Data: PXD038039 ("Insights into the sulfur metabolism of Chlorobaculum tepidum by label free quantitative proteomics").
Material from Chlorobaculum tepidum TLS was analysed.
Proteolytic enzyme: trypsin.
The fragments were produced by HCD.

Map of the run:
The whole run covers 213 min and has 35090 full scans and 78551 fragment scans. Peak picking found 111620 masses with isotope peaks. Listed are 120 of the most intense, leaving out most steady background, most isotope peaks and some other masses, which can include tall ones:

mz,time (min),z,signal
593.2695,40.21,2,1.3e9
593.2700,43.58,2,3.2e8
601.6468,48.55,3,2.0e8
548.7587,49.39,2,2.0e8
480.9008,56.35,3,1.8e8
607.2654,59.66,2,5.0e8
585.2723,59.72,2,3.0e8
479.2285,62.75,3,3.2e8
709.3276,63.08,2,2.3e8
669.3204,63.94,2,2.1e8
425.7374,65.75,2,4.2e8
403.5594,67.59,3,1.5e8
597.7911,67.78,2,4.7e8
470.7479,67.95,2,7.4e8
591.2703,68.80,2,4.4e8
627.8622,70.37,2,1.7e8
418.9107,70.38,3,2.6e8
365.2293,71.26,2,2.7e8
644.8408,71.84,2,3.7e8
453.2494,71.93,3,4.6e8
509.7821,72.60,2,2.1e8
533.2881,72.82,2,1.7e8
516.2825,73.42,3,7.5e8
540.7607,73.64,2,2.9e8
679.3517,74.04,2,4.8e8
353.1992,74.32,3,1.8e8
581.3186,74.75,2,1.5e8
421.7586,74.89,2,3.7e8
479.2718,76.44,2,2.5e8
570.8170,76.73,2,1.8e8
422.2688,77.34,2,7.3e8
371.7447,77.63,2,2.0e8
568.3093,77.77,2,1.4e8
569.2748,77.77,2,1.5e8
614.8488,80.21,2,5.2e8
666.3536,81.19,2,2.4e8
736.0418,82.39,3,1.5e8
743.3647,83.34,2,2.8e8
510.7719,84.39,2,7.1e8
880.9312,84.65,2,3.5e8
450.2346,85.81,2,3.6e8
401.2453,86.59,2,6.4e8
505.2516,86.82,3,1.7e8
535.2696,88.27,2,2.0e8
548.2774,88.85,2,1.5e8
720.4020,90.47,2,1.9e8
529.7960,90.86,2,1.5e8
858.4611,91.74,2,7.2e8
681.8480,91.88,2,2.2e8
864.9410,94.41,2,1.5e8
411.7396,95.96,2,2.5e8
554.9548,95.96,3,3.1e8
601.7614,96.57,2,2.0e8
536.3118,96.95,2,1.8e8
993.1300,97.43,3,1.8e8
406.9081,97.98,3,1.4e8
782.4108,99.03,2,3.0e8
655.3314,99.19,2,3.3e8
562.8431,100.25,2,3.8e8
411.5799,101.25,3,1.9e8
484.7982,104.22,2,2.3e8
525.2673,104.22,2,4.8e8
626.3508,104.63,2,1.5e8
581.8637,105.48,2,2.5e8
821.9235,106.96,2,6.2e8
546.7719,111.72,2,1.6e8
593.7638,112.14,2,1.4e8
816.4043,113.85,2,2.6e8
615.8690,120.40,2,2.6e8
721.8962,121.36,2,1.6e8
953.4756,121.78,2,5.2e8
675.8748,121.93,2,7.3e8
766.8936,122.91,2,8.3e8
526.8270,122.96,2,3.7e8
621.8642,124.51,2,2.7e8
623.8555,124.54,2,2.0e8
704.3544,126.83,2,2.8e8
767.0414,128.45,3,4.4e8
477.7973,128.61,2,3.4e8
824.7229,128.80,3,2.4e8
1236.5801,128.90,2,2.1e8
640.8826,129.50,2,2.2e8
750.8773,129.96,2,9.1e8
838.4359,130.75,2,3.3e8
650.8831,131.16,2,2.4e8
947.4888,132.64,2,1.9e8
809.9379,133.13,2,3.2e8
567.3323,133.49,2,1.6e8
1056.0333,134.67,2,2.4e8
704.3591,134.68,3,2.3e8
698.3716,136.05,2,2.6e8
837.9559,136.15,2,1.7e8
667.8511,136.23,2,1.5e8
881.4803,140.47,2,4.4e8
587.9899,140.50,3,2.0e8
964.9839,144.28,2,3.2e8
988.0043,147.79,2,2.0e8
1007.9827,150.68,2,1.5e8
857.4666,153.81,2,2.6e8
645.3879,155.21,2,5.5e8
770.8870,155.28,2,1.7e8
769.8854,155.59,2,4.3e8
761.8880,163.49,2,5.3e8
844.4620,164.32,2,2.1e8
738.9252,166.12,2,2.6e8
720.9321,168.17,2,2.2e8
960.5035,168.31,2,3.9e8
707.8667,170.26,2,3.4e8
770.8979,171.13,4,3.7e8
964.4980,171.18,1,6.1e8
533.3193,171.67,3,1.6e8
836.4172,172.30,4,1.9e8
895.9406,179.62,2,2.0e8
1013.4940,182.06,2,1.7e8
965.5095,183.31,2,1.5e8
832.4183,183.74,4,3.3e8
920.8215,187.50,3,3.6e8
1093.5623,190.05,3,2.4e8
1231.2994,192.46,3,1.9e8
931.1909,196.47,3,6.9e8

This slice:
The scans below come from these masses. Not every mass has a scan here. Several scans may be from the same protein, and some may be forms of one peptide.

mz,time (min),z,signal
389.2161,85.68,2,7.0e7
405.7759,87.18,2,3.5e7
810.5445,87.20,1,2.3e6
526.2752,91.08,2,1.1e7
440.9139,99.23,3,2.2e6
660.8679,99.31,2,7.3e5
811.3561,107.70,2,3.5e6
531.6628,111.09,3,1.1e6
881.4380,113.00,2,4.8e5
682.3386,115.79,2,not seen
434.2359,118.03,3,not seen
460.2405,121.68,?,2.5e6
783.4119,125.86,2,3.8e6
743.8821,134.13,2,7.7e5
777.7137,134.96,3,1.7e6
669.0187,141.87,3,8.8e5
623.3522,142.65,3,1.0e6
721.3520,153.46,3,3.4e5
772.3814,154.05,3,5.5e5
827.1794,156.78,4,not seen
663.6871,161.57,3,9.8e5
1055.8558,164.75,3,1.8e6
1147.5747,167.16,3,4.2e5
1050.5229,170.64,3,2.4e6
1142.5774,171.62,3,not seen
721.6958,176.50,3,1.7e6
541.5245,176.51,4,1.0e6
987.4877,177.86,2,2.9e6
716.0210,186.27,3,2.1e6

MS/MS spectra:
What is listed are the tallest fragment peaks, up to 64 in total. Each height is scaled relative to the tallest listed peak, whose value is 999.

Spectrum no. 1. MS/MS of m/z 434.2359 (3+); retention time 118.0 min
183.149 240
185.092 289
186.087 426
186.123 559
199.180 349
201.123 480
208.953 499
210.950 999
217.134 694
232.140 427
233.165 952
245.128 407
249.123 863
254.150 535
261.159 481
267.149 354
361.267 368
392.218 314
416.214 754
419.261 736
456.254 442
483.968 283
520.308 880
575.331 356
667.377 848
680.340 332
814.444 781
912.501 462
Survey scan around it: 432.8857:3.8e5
Proposed sequence: IFEPFFTSGKK
How sure: 99%
Annotated peaks:
419.261 → y4
520.308 → y5
667.377 → y6
814.444 → y7
456.254 → y8++
261.159 → b2
233.165 → a2

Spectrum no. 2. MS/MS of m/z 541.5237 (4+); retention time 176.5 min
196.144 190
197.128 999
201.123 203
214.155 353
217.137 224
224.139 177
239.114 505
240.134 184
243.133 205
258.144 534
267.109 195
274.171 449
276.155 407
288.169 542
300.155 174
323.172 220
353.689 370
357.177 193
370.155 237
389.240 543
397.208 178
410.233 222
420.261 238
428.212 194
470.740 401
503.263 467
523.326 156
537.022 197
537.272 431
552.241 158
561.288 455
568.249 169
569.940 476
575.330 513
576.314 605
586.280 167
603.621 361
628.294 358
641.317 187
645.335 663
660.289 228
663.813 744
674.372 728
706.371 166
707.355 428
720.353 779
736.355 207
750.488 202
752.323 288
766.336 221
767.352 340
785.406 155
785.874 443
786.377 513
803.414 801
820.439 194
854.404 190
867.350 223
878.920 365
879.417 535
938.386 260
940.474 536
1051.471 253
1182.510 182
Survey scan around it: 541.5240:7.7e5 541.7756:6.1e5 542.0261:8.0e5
Proposed sequence: QLLTHMLADAEHELGDIEK
How sure: 99%
Annotated peaks:
276.155 → y2
389.240 → y3
561.288 → y5
674.372 → y6
803.414 → y7
940.474 → y8
470.740 → y8++
357.177 → y9+++
628.294 → y11++
663.813 → y12++
720.353 → y13++
785.874 → y14++
854.404 → y15++
569.940 → y15+++
603.621 → y16+++
641.317 → y17+++
258.144 → y2-H2O
785.406 → y7-H2O
224.139 → b2-H2O
575.330 → b5-H2O
576.314 → b5-NH3
288.169 → b5-H2O++
706.371 → b6-H2O
707.355 → b6-NH3
353.689 → b6-H2O++
820.439 → b7-NH3
410.233 → b7-H2O++
503.263 → b9-H2O++
736.355 → b13-H2O++
878.920 → b16-H2O++
879.417 → b16-NH3++
214.155 → a2
537.022 → parent-H2O++++
537.272 → parent-NH3++++
239.114 → internal-TH
243.133 → internal-EL
267.109 → internal-EH
300.155 → internal-LAD
370.155 → internal-THM
786.377 → y14++ isotope

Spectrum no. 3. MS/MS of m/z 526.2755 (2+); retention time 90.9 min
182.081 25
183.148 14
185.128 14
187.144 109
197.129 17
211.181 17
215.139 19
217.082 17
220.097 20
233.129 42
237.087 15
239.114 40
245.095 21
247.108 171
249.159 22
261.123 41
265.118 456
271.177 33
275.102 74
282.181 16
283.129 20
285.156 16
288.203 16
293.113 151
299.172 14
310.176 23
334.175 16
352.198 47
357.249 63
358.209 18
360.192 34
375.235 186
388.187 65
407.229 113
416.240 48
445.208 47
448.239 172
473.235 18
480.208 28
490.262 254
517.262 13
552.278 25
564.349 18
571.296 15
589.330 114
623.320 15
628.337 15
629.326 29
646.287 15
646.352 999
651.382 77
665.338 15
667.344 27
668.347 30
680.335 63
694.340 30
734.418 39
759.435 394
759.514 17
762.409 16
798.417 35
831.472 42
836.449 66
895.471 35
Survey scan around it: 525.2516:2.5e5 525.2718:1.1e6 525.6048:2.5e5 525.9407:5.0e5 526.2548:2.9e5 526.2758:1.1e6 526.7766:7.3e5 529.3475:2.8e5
Proposed sequence: EYIGVDSLR
How sure: 99%
Annotated peaks:
288.203 → y2
375.235 → y3
490.262 → y4
589.330 → y5
646.352 → y6
759.435 → y7
293.113 → b2
271.177 → y2-NH3
358.209 → y3-NH3
473.235 → y4-NH3
628.337 → y6-H2O
629.326 → y6-NH3
275.102 → b2-H2O
388.187 → b3-H2O
445.208 → b4-H2O
265.118 → a2
334.175 → internal-YIG

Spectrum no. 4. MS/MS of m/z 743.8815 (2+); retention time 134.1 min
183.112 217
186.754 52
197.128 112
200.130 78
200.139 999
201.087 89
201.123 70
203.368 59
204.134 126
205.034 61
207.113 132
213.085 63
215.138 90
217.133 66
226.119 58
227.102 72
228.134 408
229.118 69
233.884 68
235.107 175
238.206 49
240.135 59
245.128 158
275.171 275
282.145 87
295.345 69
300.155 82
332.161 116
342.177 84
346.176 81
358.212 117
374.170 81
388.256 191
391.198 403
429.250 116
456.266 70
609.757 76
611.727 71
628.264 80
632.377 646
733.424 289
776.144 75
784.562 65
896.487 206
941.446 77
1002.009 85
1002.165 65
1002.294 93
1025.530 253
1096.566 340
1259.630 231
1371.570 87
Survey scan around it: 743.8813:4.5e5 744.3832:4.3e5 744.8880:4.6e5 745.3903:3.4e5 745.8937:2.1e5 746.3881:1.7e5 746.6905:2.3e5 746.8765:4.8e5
Proposed sequence: NLYAEYTPFLAGK
How sure: 99%
Annotated peaks:
204.134 → y2
275.171 → y3
388.256 → y4
632.377 → y6
733.424 → y7
896.487 → y8
1025.530 → y9
1096.566 → y10
1259.630 → y11
228.134 → b2
391.198 → b3
358.212 → y7-H2O++
374.170 → b3-NH3
200.139 → a2
201.087 → internal-AE
207.113 → internal-YA-CO
217.133 → internal-PF-CO
235.107 → internal-YA
245.128 → internal-PF
346.176 → internal-TPF
429.250 → internal-PFLA

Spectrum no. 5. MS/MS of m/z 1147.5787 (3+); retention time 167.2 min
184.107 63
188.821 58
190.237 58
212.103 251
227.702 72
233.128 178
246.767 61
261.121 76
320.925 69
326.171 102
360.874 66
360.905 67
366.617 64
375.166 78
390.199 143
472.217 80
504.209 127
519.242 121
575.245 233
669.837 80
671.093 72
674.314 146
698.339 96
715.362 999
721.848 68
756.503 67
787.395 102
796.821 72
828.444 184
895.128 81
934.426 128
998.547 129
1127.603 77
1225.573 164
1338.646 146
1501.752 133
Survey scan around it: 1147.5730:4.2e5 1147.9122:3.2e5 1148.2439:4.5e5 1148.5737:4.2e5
Proposed sequence: FKTATM[Oxidation]ELESALIVEPYPNYEAVIPVENEK
How sure: 90%
Annotated peaks:
390.199 → y3
519.242 → y4
715.362 → y6
828.444 → y7
998.547 → y9
1127.603 → y10
1501.752 → y13
1225.573 → b11
1338.646 → b12
669.837 → b12++
698.339 → y6-NH3
184.107 → internal-PN-CO
212.103 → internal-PN
233.128 → internal-PY-CO
261.121 → internal-PY
326.171 → internal-VEP
375.166 → internal-YPN
472.217 → internal-PYPN
504.209 → internal-PNYE
575.245 → internal-PNYEA
674.314 → internal-PNYEAV

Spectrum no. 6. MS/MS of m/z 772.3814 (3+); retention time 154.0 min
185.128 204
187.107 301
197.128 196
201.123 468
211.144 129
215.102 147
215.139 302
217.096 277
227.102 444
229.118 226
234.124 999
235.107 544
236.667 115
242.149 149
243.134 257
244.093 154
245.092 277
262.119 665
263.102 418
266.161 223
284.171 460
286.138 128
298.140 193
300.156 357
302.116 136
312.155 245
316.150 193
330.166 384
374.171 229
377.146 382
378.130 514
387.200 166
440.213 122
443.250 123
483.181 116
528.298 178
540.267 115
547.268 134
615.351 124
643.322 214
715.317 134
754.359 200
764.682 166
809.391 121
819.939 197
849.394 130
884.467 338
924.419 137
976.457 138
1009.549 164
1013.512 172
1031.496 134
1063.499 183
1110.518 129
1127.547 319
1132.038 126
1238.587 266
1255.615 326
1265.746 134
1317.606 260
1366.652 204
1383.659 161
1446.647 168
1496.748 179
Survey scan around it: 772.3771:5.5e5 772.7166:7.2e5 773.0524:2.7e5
Proposed sequence: NFDLSIELQQNELQDMIHK
How sure: 99%
Annotated peaks:
284.171 → y2
528.298 → y4
643.322 → y5
884.467 → y7
1013.512 → y8
1127.547 → y9
1255.615 → y10
1383.659 → y11
1496.748 → y12
262.119 → b2
377.146 → b3
266.161 → y2-H2O
754.359 → y6-NH3
1110.518 → y9-NH3
1238.587 → y10-NH3
1366.652 → y11-NH3
245.092 → b2-NH3
234.124 → a2
298.140 → internal-DLS-H2O
312.155 → internal-SIE-H2O
316.150 → internal-DLS
330.166 → internal-SIE
443.250 → internal-LSIE

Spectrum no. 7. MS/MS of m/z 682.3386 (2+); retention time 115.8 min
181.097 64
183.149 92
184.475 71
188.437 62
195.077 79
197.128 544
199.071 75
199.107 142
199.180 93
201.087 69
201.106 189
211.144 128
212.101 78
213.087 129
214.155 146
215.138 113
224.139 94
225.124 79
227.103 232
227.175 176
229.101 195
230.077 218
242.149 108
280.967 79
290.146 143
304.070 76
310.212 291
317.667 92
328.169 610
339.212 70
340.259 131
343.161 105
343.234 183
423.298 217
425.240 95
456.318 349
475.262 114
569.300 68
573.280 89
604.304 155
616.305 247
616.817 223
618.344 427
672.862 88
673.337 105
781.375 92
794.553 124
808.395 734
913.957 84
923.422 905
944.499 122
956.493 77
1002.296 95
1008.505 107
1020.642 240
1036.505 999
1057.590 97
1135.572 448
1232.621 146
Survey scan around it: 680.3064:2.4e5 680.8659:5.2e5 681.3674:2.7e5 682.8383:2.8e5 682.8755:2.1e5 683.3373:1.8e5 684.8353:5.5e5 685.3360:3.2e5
Proposed sequence: MPVLDGFETAQR
How sure: 99%
Annotated peaks:
475.262 → y4
604.304 → y5
808.395 → y7
923.422 → y8
1036.505 → y9
1135.572 → y10
1232.621 → y11
616.817 → y11++
229.101 → b2
328.169 → b3
201.106 → a2
673.337 → parent-H2O++
197.128 → internal-PV
310.212 → internal-PVL
425.240 → internal-PVLD

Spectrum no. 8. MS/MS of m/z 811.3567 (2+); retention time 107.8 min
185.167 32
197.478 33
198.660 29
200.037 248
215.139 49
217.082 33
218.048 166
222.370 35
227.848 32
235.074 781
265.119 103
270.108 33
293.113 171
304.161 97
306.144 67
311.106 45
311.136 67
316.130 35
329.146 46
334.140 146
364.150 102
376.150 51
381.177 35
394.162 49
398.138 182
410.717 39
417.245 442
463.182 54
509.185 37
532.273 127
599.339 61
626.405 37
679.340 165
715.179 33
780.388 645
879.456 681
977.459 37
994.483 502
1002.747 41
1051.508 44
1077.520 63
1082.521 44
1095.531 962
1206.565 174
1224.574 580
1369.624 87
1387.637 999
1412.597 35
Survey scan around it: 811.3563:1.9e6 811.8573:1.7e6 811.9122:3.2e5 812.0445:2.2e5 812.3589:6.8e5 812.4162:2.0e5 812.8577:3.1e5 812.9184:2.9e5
Proposed sequence: SM[Oxidation]YETDVTFDIER
How sure: 99%
Annotated peaks:
304.161 → y2
417.245 → y3
532.273 → y4
679.340 → y5
780.388 → y6
879.456 → y7
994.483 → y8
1095.531 → y9
1224.574 → y10
1387.637 → y11
235.074 → b2
398.138 → b3
977.459 → y8-NH3
1077.520 → y9-H2O
1206.565 → y10-H2O
1369.624 → y11-H2O
334.140 → b3-CH4SO
463.182 → b4-CH4SO
217.082 → internal-TD
265.119 → internal-YE-CO
293.113 → internal-YE
311.106 → internal-M[Oxidation]Y
364.150 → internal-TFD
376.150 → internal-YET-H2O
394.162 → internal-YET
509.185 → internal-YETD

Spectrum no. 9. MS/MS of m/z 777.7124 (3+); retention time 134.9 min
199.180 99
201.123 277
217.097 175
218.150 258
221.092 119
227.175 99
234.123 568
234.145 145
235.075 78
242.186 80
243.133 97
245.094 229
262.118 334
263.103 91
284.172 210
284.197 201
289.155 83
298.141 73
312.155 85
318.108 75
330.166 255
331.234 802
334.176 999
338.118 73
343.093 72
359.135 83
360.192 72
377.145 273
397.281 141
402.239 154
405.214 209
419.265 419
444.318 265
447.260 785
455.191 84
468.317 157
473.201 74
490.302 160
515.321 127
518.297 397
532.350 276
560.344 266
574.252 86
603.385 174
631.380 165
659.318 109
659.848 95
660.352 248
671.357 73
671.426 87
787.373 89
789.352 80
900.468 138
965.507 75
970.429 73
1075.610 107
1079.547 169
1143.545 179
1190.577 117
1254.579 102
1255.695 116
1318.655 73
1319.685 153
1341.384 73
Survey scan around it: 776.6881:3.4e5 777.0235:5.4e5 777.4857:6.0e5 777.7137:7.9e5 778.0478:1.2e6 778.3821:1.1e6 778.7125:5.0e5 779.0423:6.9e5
Relative to scan 6, this peptide measures about 15.99 Da heavier. Shared peaks include scan 6's b2, b3 and y2. Shifted by that mass: scan 6's y5 to 659.318, y7 to 900.468, y9 to 1143.545.
Proposed sequence: NFDLSIELQQNELQDM[Oxidation]IHK
How sure: 90%
Annotated peaks:
284.172 → y2
659.318 → y5
330.166 → y5++
787.373 → y6
900.468 → y7
1143.545 → y9
262.118 → b2
377.145 → b3
965.507 → y8-CH4SO
1079.547 → y9-CH4SO
1254.579 → y10-NH3
245.094 → b2-NH3
359.135 → b3-H2O
473.201 → b4-NH3
234.123 → a2

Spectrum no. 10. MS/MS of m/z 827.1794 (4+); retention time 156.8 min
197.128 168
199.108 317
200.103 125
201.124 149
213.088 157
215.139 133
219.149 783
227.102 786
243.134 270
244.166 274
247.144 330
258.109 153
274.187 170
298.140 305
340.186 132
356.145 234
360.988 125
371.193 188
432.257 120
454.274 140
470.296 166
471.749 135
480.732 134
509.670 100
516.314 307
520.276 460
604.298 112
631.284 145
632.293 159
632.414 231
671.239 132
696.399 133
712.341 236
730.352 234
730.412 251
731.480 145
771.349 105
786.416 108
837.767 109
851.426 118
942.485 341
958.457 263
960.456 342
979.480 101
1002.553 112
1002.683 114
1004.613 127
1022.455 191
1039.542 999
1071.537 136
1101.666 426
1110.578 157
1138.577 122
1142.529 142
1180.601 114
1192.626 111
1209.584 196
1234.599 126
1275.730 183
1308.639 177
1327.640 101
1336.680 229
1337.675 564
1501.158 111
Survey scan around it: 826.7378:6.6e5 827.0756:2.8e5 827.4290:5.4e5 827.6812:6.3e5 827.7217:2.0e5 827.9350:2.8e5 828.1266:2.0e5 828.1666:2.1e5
Proposed sequence: FVEAALSHIETEQVSIEM[Oxidation]SSPTTAVLFKPK
How sure: 90%
Annotated peaks:
244.166 → y2
632.414 → y5
731.480 → y6
1004.613 → y9
1101.666 → y10
1275.730 → y12
247.144 → b2
1327.640 → b12
1180.601 → b11-H2O
219.149 → a2
371.193 → internal-VEAA

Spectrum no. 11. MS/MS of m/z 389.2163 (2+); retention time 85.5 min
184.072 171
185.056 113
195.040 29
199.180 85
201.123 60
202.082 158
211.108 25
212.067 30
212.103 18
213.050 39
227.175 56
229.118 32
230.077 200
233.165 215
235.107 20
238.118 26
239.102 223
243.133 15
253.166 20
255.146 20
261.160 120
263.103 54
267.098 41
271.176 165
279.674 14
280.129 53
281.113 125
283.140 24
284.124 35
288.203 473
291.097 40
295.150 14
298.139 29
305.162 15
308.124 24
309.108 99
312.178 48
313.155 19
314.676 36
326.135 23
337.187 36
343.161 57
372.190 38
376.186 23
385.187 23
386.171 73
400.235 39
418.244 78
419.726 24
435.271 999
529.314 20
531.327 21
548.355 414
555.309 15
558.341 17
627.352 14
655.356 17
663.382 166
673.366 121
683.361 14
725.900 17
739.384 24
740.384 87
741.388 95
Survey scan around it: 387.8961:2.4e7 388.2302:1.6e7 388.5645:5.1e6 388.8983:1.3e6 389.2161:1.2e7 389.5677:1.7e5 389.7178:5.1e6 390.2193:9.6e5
Proposed sequence: not identified

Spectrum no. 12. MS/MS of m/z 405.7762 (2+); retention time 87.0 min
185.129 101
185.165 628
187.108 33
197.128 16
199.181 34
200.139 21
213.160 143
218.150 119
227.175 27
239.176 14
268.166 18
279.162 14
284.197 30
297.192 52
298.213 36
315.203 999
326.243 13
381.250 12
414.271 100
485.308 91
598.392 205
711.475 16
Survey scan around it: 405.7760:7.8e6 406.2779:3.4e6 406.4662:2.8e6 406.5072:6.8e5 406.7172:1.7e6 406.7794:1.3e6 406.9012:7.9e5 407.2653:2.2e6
Proposed sequence: VILAVPAK
How sure: 99%
Annotated peaks:
218.150 → y2
315.203 → y3
414.271 → y4
485.308 → y5
598.392 → y6
711.475 → y7
213.160 → b2
326.243 → b3
200.139 → y2-H2O
297.192 → y3-H2O
185.165 → a2
185.129 → internal-LA
197.128 → internal-VP
199.181 → internal-IL-CO
227.175 → internal-IL
268.166 → internal-AVP
284.197 → internal-LAV
298.213 → internal-ILA
381.250 → internal-LAVP

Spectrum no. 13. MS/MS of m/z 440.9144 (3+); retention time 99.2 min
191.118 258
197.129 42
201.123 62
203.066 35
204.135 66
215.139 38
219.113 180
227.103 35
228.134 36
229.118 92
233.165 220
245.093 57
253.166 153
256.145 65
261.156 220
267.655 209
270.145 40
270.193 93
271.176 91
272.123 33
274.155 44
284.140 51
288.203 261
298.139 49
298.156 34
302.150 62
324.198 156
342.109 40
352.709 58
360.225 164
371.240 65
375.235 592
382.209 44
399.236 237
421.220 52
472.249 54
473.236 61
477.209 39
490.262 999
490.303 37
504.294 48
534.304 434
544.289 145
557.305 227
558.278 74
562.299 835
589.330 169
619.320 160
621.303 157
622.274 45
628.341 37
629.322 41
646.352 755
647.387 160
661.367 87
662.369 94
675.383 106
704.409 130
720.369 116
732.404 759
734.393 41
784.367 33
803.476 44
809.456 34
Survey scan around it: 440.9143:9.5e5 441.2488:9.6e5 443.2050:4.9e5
Compared with scan 3, this peptide measures about 269.18 Da heavier. The peaks in common include that scan's y2, y3, y4, y5 and y6. Moved by the same mass: that scan's b2 to 562.299 (b4 here).
Proposed sequence: IREYIGVDSLR
How sure: 99%
Annotated peaks:
288.203 → y2
375.235 → y3
490.262 → y4
589.330 → y5
646.352 → y6
270.193 → b2
399.236 → b3
562.299 → b4
675.383 → b5
732.404 → b6
271.176 → y2-NH3
472.249 → y4-H2O
473.236 → y4-NH3
628.341 → y6-H2O
629.322 → y6-NH3
253.166 → b2-NH3
382.209 → b3-NH3
191.118 → b3-H2O++
544.289 → b4-H2O
371.240 → a3
534.304 → a4
647.387 → a5
704.409 → a6
201.123 → internal-SL
203.066 → internal-DS
272.123 → internal-GVD

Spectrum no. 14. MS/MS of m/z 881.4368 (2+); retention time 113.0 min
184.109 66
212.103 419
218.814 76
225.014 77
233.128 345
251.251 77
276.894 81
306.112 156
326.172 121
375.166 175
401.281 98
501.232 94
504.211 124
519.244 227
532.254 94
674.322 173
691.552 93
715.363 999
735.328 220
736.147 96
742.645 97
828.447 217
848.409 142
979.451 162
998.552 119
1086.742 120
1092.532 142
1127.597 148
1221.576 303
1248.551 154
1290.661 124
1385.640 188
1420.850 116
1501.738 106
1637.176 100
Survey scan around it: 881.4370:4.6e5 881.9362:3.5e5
Relative to scan 5, the neutral mass is about 1678.86 Da lighter. Recurring here: scan 5's y4, y6, y7, y9 and y10.
Proposed sequence: PYPNYEAVIPVENEK
How sure: 98%
Annotated peaks:
519.244 → y4
715.363 → y6
828.447 → y7
998.552 → y9
1127.597 → y10
1290.661 → y11
501.232 → y4-H2O
233.128 → a2
326.172 → internal-PVE
375.166 → internal-YPN
504.211 → internal-PNYE

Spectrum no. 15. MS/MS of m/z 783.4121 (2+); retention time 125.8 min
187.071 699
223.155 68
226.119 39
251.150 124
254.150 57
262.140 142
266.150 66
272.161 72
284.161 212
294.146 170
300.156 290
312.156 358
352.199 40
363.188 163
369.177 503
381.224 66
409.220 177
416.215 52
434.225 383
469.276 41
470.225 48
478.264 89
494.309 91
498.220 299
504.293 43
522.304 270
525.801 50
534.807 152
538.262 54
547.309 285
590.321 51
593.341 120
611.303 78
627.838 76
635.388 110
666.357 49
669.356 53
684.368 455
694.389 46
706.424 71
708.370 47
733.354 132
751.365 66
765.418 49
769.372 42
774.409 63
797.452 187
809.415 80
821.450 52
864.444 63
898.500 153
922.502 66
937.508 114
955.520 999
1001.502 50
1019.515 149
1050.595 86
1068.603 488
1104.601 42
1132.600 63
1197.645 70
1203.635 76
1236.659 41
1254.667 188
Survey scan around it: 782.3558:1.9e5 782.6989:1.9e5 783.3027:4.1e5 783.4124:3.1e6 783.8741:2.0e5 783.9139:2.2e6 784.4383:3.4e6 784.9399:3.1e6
Proposed sequence: [Gln->pyro-Glu]-QSIGELGTIHIATDK
How sure: 99%
Annotated peaks:
262.140 → y2
363.188 → y3
434.225 → y4
547.309 → y5
684.368 → y6
797.452 → y7
898.500 → y8
955.520 → y9
478.264 → y9++
1068.603 → y10
534.807 → y10++
1197.645 → y11
1254.667 → y12
627.838 → y12++
312.156 → b3
369.177 → b4
498.220 → b5
611.303 → b6
769.372 → b8
1019.515 → b10
1132.600 → b11
1203.635 → b12
416.215 → y4-H2O
666.357 → y6-H2O
937.508 → y9-H2O
1050.595 → y10-H2O
525.801 → y10-H2O++
590.321 → y11-H2O++
1236.659 → y12-H2O
294.146 → b3-H2O
751.365 → b8-H2O
864.444 → b9-H2O
1001.502 → b10-H2O
284.161 → a3
470.225 → a5
1104.601 → a11
774.409 → parent-H2O++
187.071 → internal-GE
223.155 → internal-IH-CO
251.150 → internal-IH
254.150 → internal-LGT-H2O
272.161 → internal-LGT
300.156 → internal-IGE
352.199 → internal-TIH
409.220 → internal-GTIH

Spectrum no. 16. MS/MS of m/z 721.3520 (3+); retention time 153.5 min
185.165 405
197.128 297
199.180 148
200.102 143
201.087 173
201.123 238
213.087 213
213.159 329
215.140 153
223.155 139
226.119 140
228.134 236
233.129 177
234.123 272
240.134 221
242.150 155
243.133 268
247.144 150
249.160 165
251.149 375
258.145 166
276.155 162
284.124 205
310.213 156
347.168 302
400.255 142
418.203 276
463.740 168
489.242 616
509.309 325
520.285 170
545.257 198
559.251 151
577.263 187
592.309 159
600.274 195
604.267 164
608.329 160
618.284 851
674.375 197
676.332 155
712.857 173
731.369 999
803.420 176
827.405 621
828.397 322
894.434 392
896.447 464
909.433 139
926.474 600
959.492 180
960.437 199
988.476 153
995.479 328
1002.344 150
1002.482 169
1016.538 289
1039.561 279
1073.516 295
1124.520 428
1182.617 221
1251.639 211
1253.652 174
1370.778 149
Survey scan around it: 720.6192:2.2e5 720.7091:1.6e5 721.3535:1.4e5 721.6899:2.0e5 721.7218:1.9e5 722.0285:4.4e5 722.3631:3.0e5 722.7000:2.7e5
Compared with scan 2, the neutral mass is about 1.03 Da lighter. The peaks in common include that scan's y2, y6 and y7.
Proposed sequence: [Gln->pyro-Glu]-QLLTHM[Oxidation]LADAEHELGDIEK
How sure: 60%
Lower-ranked matches: other (40%)
Annotated peaks:
276.155 → y2
674.375 → y6
803.420 → y7
258.145 → y2-H2O
197.128 → a2
310.213 → a3
Further peaks fit a co-eluting peptide: LHPYTSQVLETYLEAAGDR (3+, m/z 721.70): b2 251.149, y3 347.168, y4 418.203, y5 489.242, y6 618.284, y7 731.369, b7 827.405, y8 894.434, b8 926.474, y9 995.479, b9 1039.561, y10 1124.520

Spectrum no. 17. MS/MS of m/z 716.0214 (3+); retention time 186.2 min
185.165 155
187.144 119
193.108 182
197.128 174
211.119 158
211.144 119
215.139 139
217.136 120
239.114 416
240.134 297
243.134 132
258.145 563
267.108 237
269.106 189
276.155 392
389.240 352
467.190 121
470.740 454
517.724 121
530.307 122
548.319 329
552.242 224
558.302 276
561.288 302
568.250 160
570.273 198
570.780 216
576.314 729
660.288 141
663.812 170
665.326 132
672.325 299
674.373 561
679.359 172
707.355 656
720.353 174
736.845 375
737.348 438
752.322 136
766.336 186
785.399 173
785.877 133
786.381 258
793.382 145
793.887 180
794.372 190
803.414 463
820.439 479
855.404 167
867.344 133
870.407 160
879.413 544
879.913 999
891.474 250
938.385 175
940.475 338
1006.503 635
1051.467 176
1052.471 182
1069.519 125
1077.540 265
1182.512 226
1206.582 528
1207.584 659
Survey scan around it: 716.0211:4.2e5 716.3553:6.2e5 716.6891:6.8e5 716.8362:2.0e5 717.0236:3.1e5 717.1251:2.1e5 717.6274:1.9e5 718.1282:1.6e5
Against scan 2, this peptide measures about 17.02 Da lighter. Shared peaks include scan 2's y5, y6, y7, y8, y8++, y12++, y13++ and y14++.
Proposed sequence: [Gln->pyro-Glu]-QLLTHMLADAEHELGDIEK
How sure: 99%
Annotated peaks:
276.155 → y2
389.240 → y3
561.288 → y5
674.373 → y6
803.414 → y7
940.475 → y8
470.740 → y8++
1069.519 → y9
570.780 → y10++
663.812 → y12++
720.353 → y13++
785.877 → y14++
576.314 → b5
707.355 → b6
820.439 → b7
891.474 → b8
1006.503 → b9
1077.540 → b10
1206.582 → b11
672.325 → b12++
736.845 → b13++
793.382 → b14++
879.413 → b16++
258.145 → y2-H2O
785.399 → y7-H2O
786.381 → y7-NH3
558.302 → b5-H2O
870.407 → b16-H2O++
197.128 → a2
548.319 → a5
679.359 → a6
187.144 → internal-LT-CO
211.119 → internal-TH-CO
215.139 → internal-LT
239.114 → internal-TH
243.134 → internal-EL
267.108 → internal-EH
269.106 → internal-HM
467.190 → internal-AEHE
737.348 → b13++ isotope
793.887 → b14++ isotope
879.913 → b16++ isotope
1207.584 → b11 isotope

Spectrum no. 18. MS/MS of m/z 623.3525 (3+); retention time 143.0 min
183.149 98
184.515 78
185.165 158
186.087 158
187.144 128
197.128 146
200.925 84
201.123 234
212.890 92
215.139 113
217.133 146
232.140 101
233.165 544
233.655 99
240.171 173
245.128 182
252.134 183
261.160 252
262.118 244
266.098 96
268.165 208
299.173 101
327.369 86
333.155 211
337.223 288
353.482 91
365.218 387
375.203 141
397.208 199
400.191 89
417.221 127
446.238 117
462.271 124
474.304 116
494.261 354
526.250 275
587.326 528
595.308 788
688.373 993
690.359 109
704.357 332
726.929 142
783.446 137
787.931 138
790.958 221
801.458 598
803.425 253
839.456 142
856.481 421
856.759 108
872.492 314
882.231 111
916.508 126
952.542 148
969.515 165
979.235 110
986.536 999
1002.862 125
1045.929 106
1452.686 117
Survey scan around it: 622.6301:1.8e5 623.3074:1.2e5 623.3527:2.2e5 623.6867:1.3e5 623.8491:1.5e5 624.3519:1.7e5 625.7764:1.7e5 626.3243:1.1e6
Proposed sequence: GVMQGRPIILVDDSIVR
How sure: 90%
Annotated peaks:
474.304 → y4
704.357 → y6
803.425 → y7
916.508 → y8
726.929 → y13++
790.958 → y14++
856.481 → y15++
839.456 → b8
952.542 → b9

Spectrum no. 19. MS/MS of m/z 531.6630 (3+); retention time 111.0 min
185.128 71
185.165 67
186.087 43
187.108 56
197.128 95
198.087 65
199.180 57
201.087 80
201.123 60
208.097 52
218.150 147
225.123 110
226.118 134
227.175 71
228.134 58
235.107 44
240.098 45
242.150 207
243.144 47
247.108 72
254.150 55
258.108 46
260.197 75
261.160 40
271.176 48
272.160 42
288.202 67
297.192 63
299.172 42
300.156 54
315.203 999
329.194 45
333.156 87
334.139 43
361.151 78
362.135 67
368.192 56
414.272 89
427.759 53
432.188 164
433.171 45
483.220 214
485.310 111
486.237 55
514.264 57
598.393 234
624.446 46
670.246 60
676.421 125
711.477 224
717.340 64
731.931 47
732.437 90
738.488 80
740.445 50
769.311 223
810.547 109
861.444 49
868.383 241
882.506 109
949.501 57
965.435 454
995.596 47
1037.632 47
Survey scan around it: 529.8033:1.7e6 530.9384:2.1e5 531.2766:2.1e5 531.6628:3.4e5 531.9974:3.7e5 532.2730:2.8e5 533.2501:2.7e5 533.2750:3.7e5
Against scan 12, the neutral mass is about 782.43 Da heavier. Recurring here: that scan's y2, y3, y4, y5, y6 and y7. Moved by the same mass: that scan's b2 to 995.596 (b9 here).
Proposed sequence: LQEAVNKVILAVPAK
How sure: 99%
Annotated peaks:
218.150 → y2
315.203 → y3
414.272 → y4
485.310 → y5
598.393 → y6
711.477 → y7
810.547 → y8
676.421 → y13++
740.445 → y14++
242.150 → b2
882.506 → b8
995.596 → b9
201.123 → y2-NH3
297.192 → y3-H2O
731.931 → y14-NH3++
225.123 → b2-NH3
185.128 → internal-LA
197.128 → internal-VP
199.180 → internal-IL-CO
201.087 → internal-EA
227.175 → internal-IL
240.098 → internal-QE-H2O
243.144 → internal-NK
258.108 → internal-QE
300.156 → internal-EAV

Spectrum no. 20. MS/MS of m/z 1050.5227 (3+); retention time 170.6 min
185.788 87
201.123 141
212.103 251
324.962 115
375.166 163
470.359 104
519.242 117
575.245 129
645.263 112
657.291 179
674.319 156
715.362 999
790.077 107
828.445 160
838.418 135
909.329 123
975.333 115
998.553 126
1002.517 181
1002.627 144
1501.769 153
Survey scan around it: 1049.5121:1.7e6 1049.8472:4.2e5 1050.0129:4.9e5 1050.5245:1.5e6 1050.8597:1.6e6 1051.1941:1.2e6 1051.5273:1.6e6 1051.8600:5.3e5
Against scan 14, the neutral mass is about 1387.69 Da heavier. Shared peaks include scan 14's y4, y6, y7 and y9.
Proposed sequence: TATMELESALIVEPYPNYEAVIPVENEK
How sure: 60%
Lower-ranked matches: other (40%)
Annotated peaks:
519.242 → y4
715.362 → y6
828.445 → y7
998.553 → y9
212.103 → internal-PN
375.166 → internal-YPN
575.245 → internal-PNYEA
674.319 → internal-PNYEAV

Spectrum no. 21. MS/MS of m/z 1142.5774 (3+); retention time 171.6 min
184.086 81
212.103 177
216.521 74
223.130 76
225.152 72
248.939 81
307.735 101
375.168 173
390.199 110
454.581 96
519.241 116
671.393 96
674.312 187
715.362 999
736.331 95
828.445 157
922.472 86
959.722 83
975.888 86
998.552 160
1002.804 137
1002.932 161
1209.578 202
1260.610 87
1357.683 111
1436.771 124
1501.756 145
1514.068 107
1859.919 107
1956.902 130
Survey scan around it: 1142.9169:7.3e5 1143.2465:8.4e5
Proposed sequence: FKTATMELESALIVEPYPNYEAVIPVENEK with an M+1 precursor
How sure: 90%
Annotated peaks:
390.199 → y3
519.241 → y4
715.362 → y6
828.445 → y7
998.552 → y9
1501.756 → y13
922.472 → b8
1209.578 → b11
212.103 → internal-PN
375.168 → internal-YPN
674.312 → internal-PNYEAV

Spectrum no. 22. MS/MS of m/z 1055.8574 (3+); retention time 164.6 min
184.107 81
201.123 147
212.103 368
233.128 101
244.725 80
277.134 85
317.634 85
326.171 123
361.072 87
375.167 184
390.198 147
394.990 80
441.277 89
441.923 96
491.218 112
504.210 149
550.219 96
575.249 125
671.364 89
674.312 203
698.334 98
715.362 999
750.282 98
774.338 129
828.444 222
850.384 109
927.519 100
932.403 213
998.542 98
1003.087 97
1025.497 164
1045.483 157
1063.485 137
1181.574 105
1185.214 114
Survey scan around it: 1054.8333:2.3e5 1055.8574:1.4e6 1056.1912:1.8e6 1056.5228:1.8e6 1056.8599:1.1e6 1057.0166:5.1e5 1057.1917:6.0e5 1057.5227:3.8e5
Against scan 5, this peptide measures about 275.16 Da lighter. Recurring here: scan 5's y3, y6, y7 and y9. Moved by the same mass: scan 5's b12 to 1063.485 (b10 here).
Proposed sequence: TATM[Oxidation]ELESALIVEPYPNYEAVIPVENEK
How sure: 90%
Annotated peaks:
390.198 → y3
715.362 → y6
828.444 → y7
927.519 → y8
998.542 → y9
550.219 → b5
1063.485 → b10
698.334 → y6-NH3
774.338 → b7-H2O
932.403 → b9-H2O
1045.483 → b10-H2O
184.107 → internal-PN-CO
212.103 → internal-PN
326.171 → internal-VEP
375.167 → internal-YPN
491.218 → internal-TM[Oxidation]EL
504.210 → internal-PNYE
575.249 → internal-PNYEA
674.312 → internal-PNYEAV

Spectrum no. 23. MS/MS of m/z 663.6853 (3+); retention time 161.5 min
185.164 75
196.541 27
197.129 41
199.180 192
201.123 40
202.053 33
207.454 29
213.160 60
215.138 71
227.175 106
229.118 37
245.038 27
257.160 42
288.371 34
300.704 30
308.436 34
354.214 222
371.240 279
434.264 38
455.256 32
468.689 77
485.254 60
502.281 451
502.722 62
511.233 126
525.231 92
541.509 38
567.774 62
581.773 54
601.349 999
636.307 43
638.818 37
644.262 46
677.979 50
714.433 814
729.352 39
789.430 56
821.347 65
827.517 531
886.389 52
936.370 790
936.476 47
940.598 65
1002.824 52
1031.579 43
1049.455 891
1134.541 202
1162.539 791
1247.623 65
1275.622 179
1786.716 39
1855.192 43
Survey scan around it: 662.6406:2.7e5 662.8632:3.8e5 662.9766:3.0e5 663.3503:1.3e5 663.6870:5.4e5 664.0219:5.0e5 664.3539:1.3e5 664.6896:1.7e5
Proposed sequence: YEERQDDLIILVMPVR
How sure: 99%
Annotated peaks:
371.240 → y3
502.281 → y4
601.349 → y5
714.433 → y6
827.517 → y7
940.598 → y8
821.347 → b6
936.370 → b7
468.689 → b7++
1049.455 → b8
525.231 → b8++
1162.539 → b9
581.773 → b9++
1275.622 → b10
257.160 → y2-NH3
354.214 → y3-NH3
485.254 → y4-NH3
1134.541 → a9
1247.623 → a10
185.164 → internal-LV-CO
197.129 → internal-PV
199.180 → internal-LI-CO
201.123 → internal-DL-CO
213.160 → internal-LV
227.175 → internal-LI
229.118 → internal-DL

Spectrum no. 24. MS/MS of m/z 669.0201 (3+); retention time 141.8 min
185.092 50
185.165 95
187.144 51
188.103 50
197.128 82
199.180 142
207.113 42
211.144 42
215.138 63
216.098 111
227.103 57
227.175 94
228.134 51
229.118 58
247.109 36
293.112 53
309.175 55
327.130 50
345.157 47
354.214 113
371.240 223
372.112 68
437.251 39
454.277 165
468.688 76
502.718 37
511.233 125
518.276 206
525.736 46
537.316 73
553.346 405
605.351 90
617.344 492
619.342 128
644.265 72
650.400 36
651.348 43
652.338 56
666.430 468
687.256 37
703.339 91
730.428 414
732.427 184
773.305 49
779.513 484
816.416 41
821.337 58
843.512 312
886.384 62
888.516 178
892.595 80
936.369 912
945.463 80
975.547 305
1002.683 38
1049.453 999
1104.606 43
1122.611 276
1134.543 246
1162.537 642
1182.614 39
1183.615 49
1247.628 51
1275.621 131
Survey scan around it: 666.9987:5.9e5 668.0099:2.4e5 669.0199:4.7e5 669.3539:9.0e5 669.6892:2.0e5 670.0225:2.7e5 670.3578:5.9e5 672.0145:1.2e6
Relative to scan 23, this peptide measures about 16.00 Da heavier. Shared peaks include scan 23's b6, b7, b7++, b8, b9, b10 and y3. Shifted by that mass: scan 23's y4 to 518.276, y5 to 617.344, y6 to 730.428, y7 to 843.512.
Proposed sequence: YEERQDDLIILVM[Oxidation]PVR
How sure: 99%
Annotated peaks:
371.240 → y3
518.276 → y4
617.344 → y5
309.175 → y5++
730.428 → y6
843.512 → y7
293.112 → b2
821.337 → b6
936.369 → b7
468.688 → b7++
1049.453 → b8
1162.537 → b9
1275.621 → b10
354.214 → y3-NH3
454.277 → y4-CH4SO
553.346 → y5-CH4SO
666.430 → y6-CH4SO
779.513 → y7-CH4SO
892.595 → y8-CH4SO
1134.543 → a9
1247.628 → a10
197.128 → internal-PV
199.180 → internal-LI-CO
227.175 → internal-LI
229.118 → internal-DL
247.109 → internal-VM[Oxidation]
Further peaks fit a co-eluting peptide: NTFSGVITELTR (2+, m/z 669.35): b2 216.098, y5 619.342, y6 732.427, y8 888.516, y9 975.547, y10 1122.611

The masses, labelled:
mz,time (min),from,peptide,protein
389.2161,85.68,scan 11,unknown,-
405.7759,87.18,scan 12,VILAVPAK,dnaN
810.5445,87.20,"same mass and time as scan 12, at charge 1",VILAVPAK,dnaN
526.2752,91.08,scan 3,EYIGVDSLR,purF
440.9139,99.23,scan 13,IREYIGVDSLR,purF
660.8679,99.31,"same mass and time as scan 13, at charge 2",IREYIGVDSLR,purF
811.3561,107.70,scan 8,SM[Oxidation]YETDVTFDIER,dnaN
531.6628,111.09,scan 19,LQEAVNKVILAVPAK,dnaN
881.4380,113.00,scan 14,PYPNYEAVIPVENEK,dnaN
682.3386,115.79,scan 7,MPVLDGFETAQR,histidine kinase (Q8KCQ5)
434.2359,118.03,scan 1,IFEPFFTSGKK,histidine kinase (Q8KCQ5)
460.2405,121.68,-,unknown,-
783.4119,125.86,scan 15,[Gln->pyro-Glu]-QSIGELGTIHIATDK,dnaN
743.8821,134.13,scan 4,NLYAEYTPFLAGK,histidine kinase (Q8KCQ5)
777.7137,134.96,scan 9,NFDLSIELQQNELQDM[Oxidation]IHK,dnaN
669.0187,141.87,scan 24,YEERQDDLIILVM[Oxidation]PVR,dnaN
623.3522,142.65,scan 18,GVMQGRPIILVDDSIVR,purF
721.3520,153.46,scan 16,[Gln->pyro-Glu]-QLLTHM[Oxidation]LADAEHELGDIEK (uncertain),"purF, if the peptide is right"
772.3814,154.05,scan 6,NFDLSIELQQNELQDMIHK,dnaN
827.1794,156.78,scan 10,FVEAALSHIETEQVSIEM[Oxidation]SSPTTAVLFKPK,dnaN
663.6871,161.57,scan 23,YEERQDDLIILVMPVR,dnaN
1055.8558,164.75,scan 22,TATM[Oxidation]ELESALIVEPYPNYEAVIPVENEK,dnaN
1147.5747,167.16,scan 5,FKTATM[Oxidation]ELESALIVEPYPNYEAVIPVENEK,dnaN
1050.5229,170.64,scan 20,TATMELESALIVEPYPNYEAVIPVENEK (uncertain),"dnaN, if the peptide is right"
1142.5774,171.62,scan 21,FKTATMELESALIVEPYPNYEAVIPVENEK with an M+1 precursor,dnaN
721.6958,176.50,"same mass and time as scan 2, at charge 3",QLLTHMLADAEHELGDIEK,purF
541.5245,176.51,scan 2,QLLTHMLADAEHELGDIEK,purF
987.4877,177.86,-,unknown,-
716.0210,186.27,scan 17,[Gln->pyro-Glu]-QLLTHMLADAEHELGDIEK,purF

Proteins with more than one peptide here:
- Scans 1, 4 and 7: 3 peptides of histidine kinase (CT1358, Q8KCQ5). These scans cover residues 357-367, 418-430 and 609-620 of its 681 residues.
- Scans 2, 3, 13, 17 and 18: 4 peptides of Amidophosphoribosyltransferase (purF, Q8KFL3). These scans cover residues 364-380 and 423-452 of its 497 residues. Scan 16 may belong here too.
- Scans 5, 6, 8, 9, 10, 12, 14, 15, 19, 21, 22, 23 and 24: 10 peptides of Beta sliding clamp (dnaN, Q8KGG7). These scans cover residues 10-24, 80-107, 126-144, 229-258 and 326-371 of its 374 residues. Scan 20 may belong here too.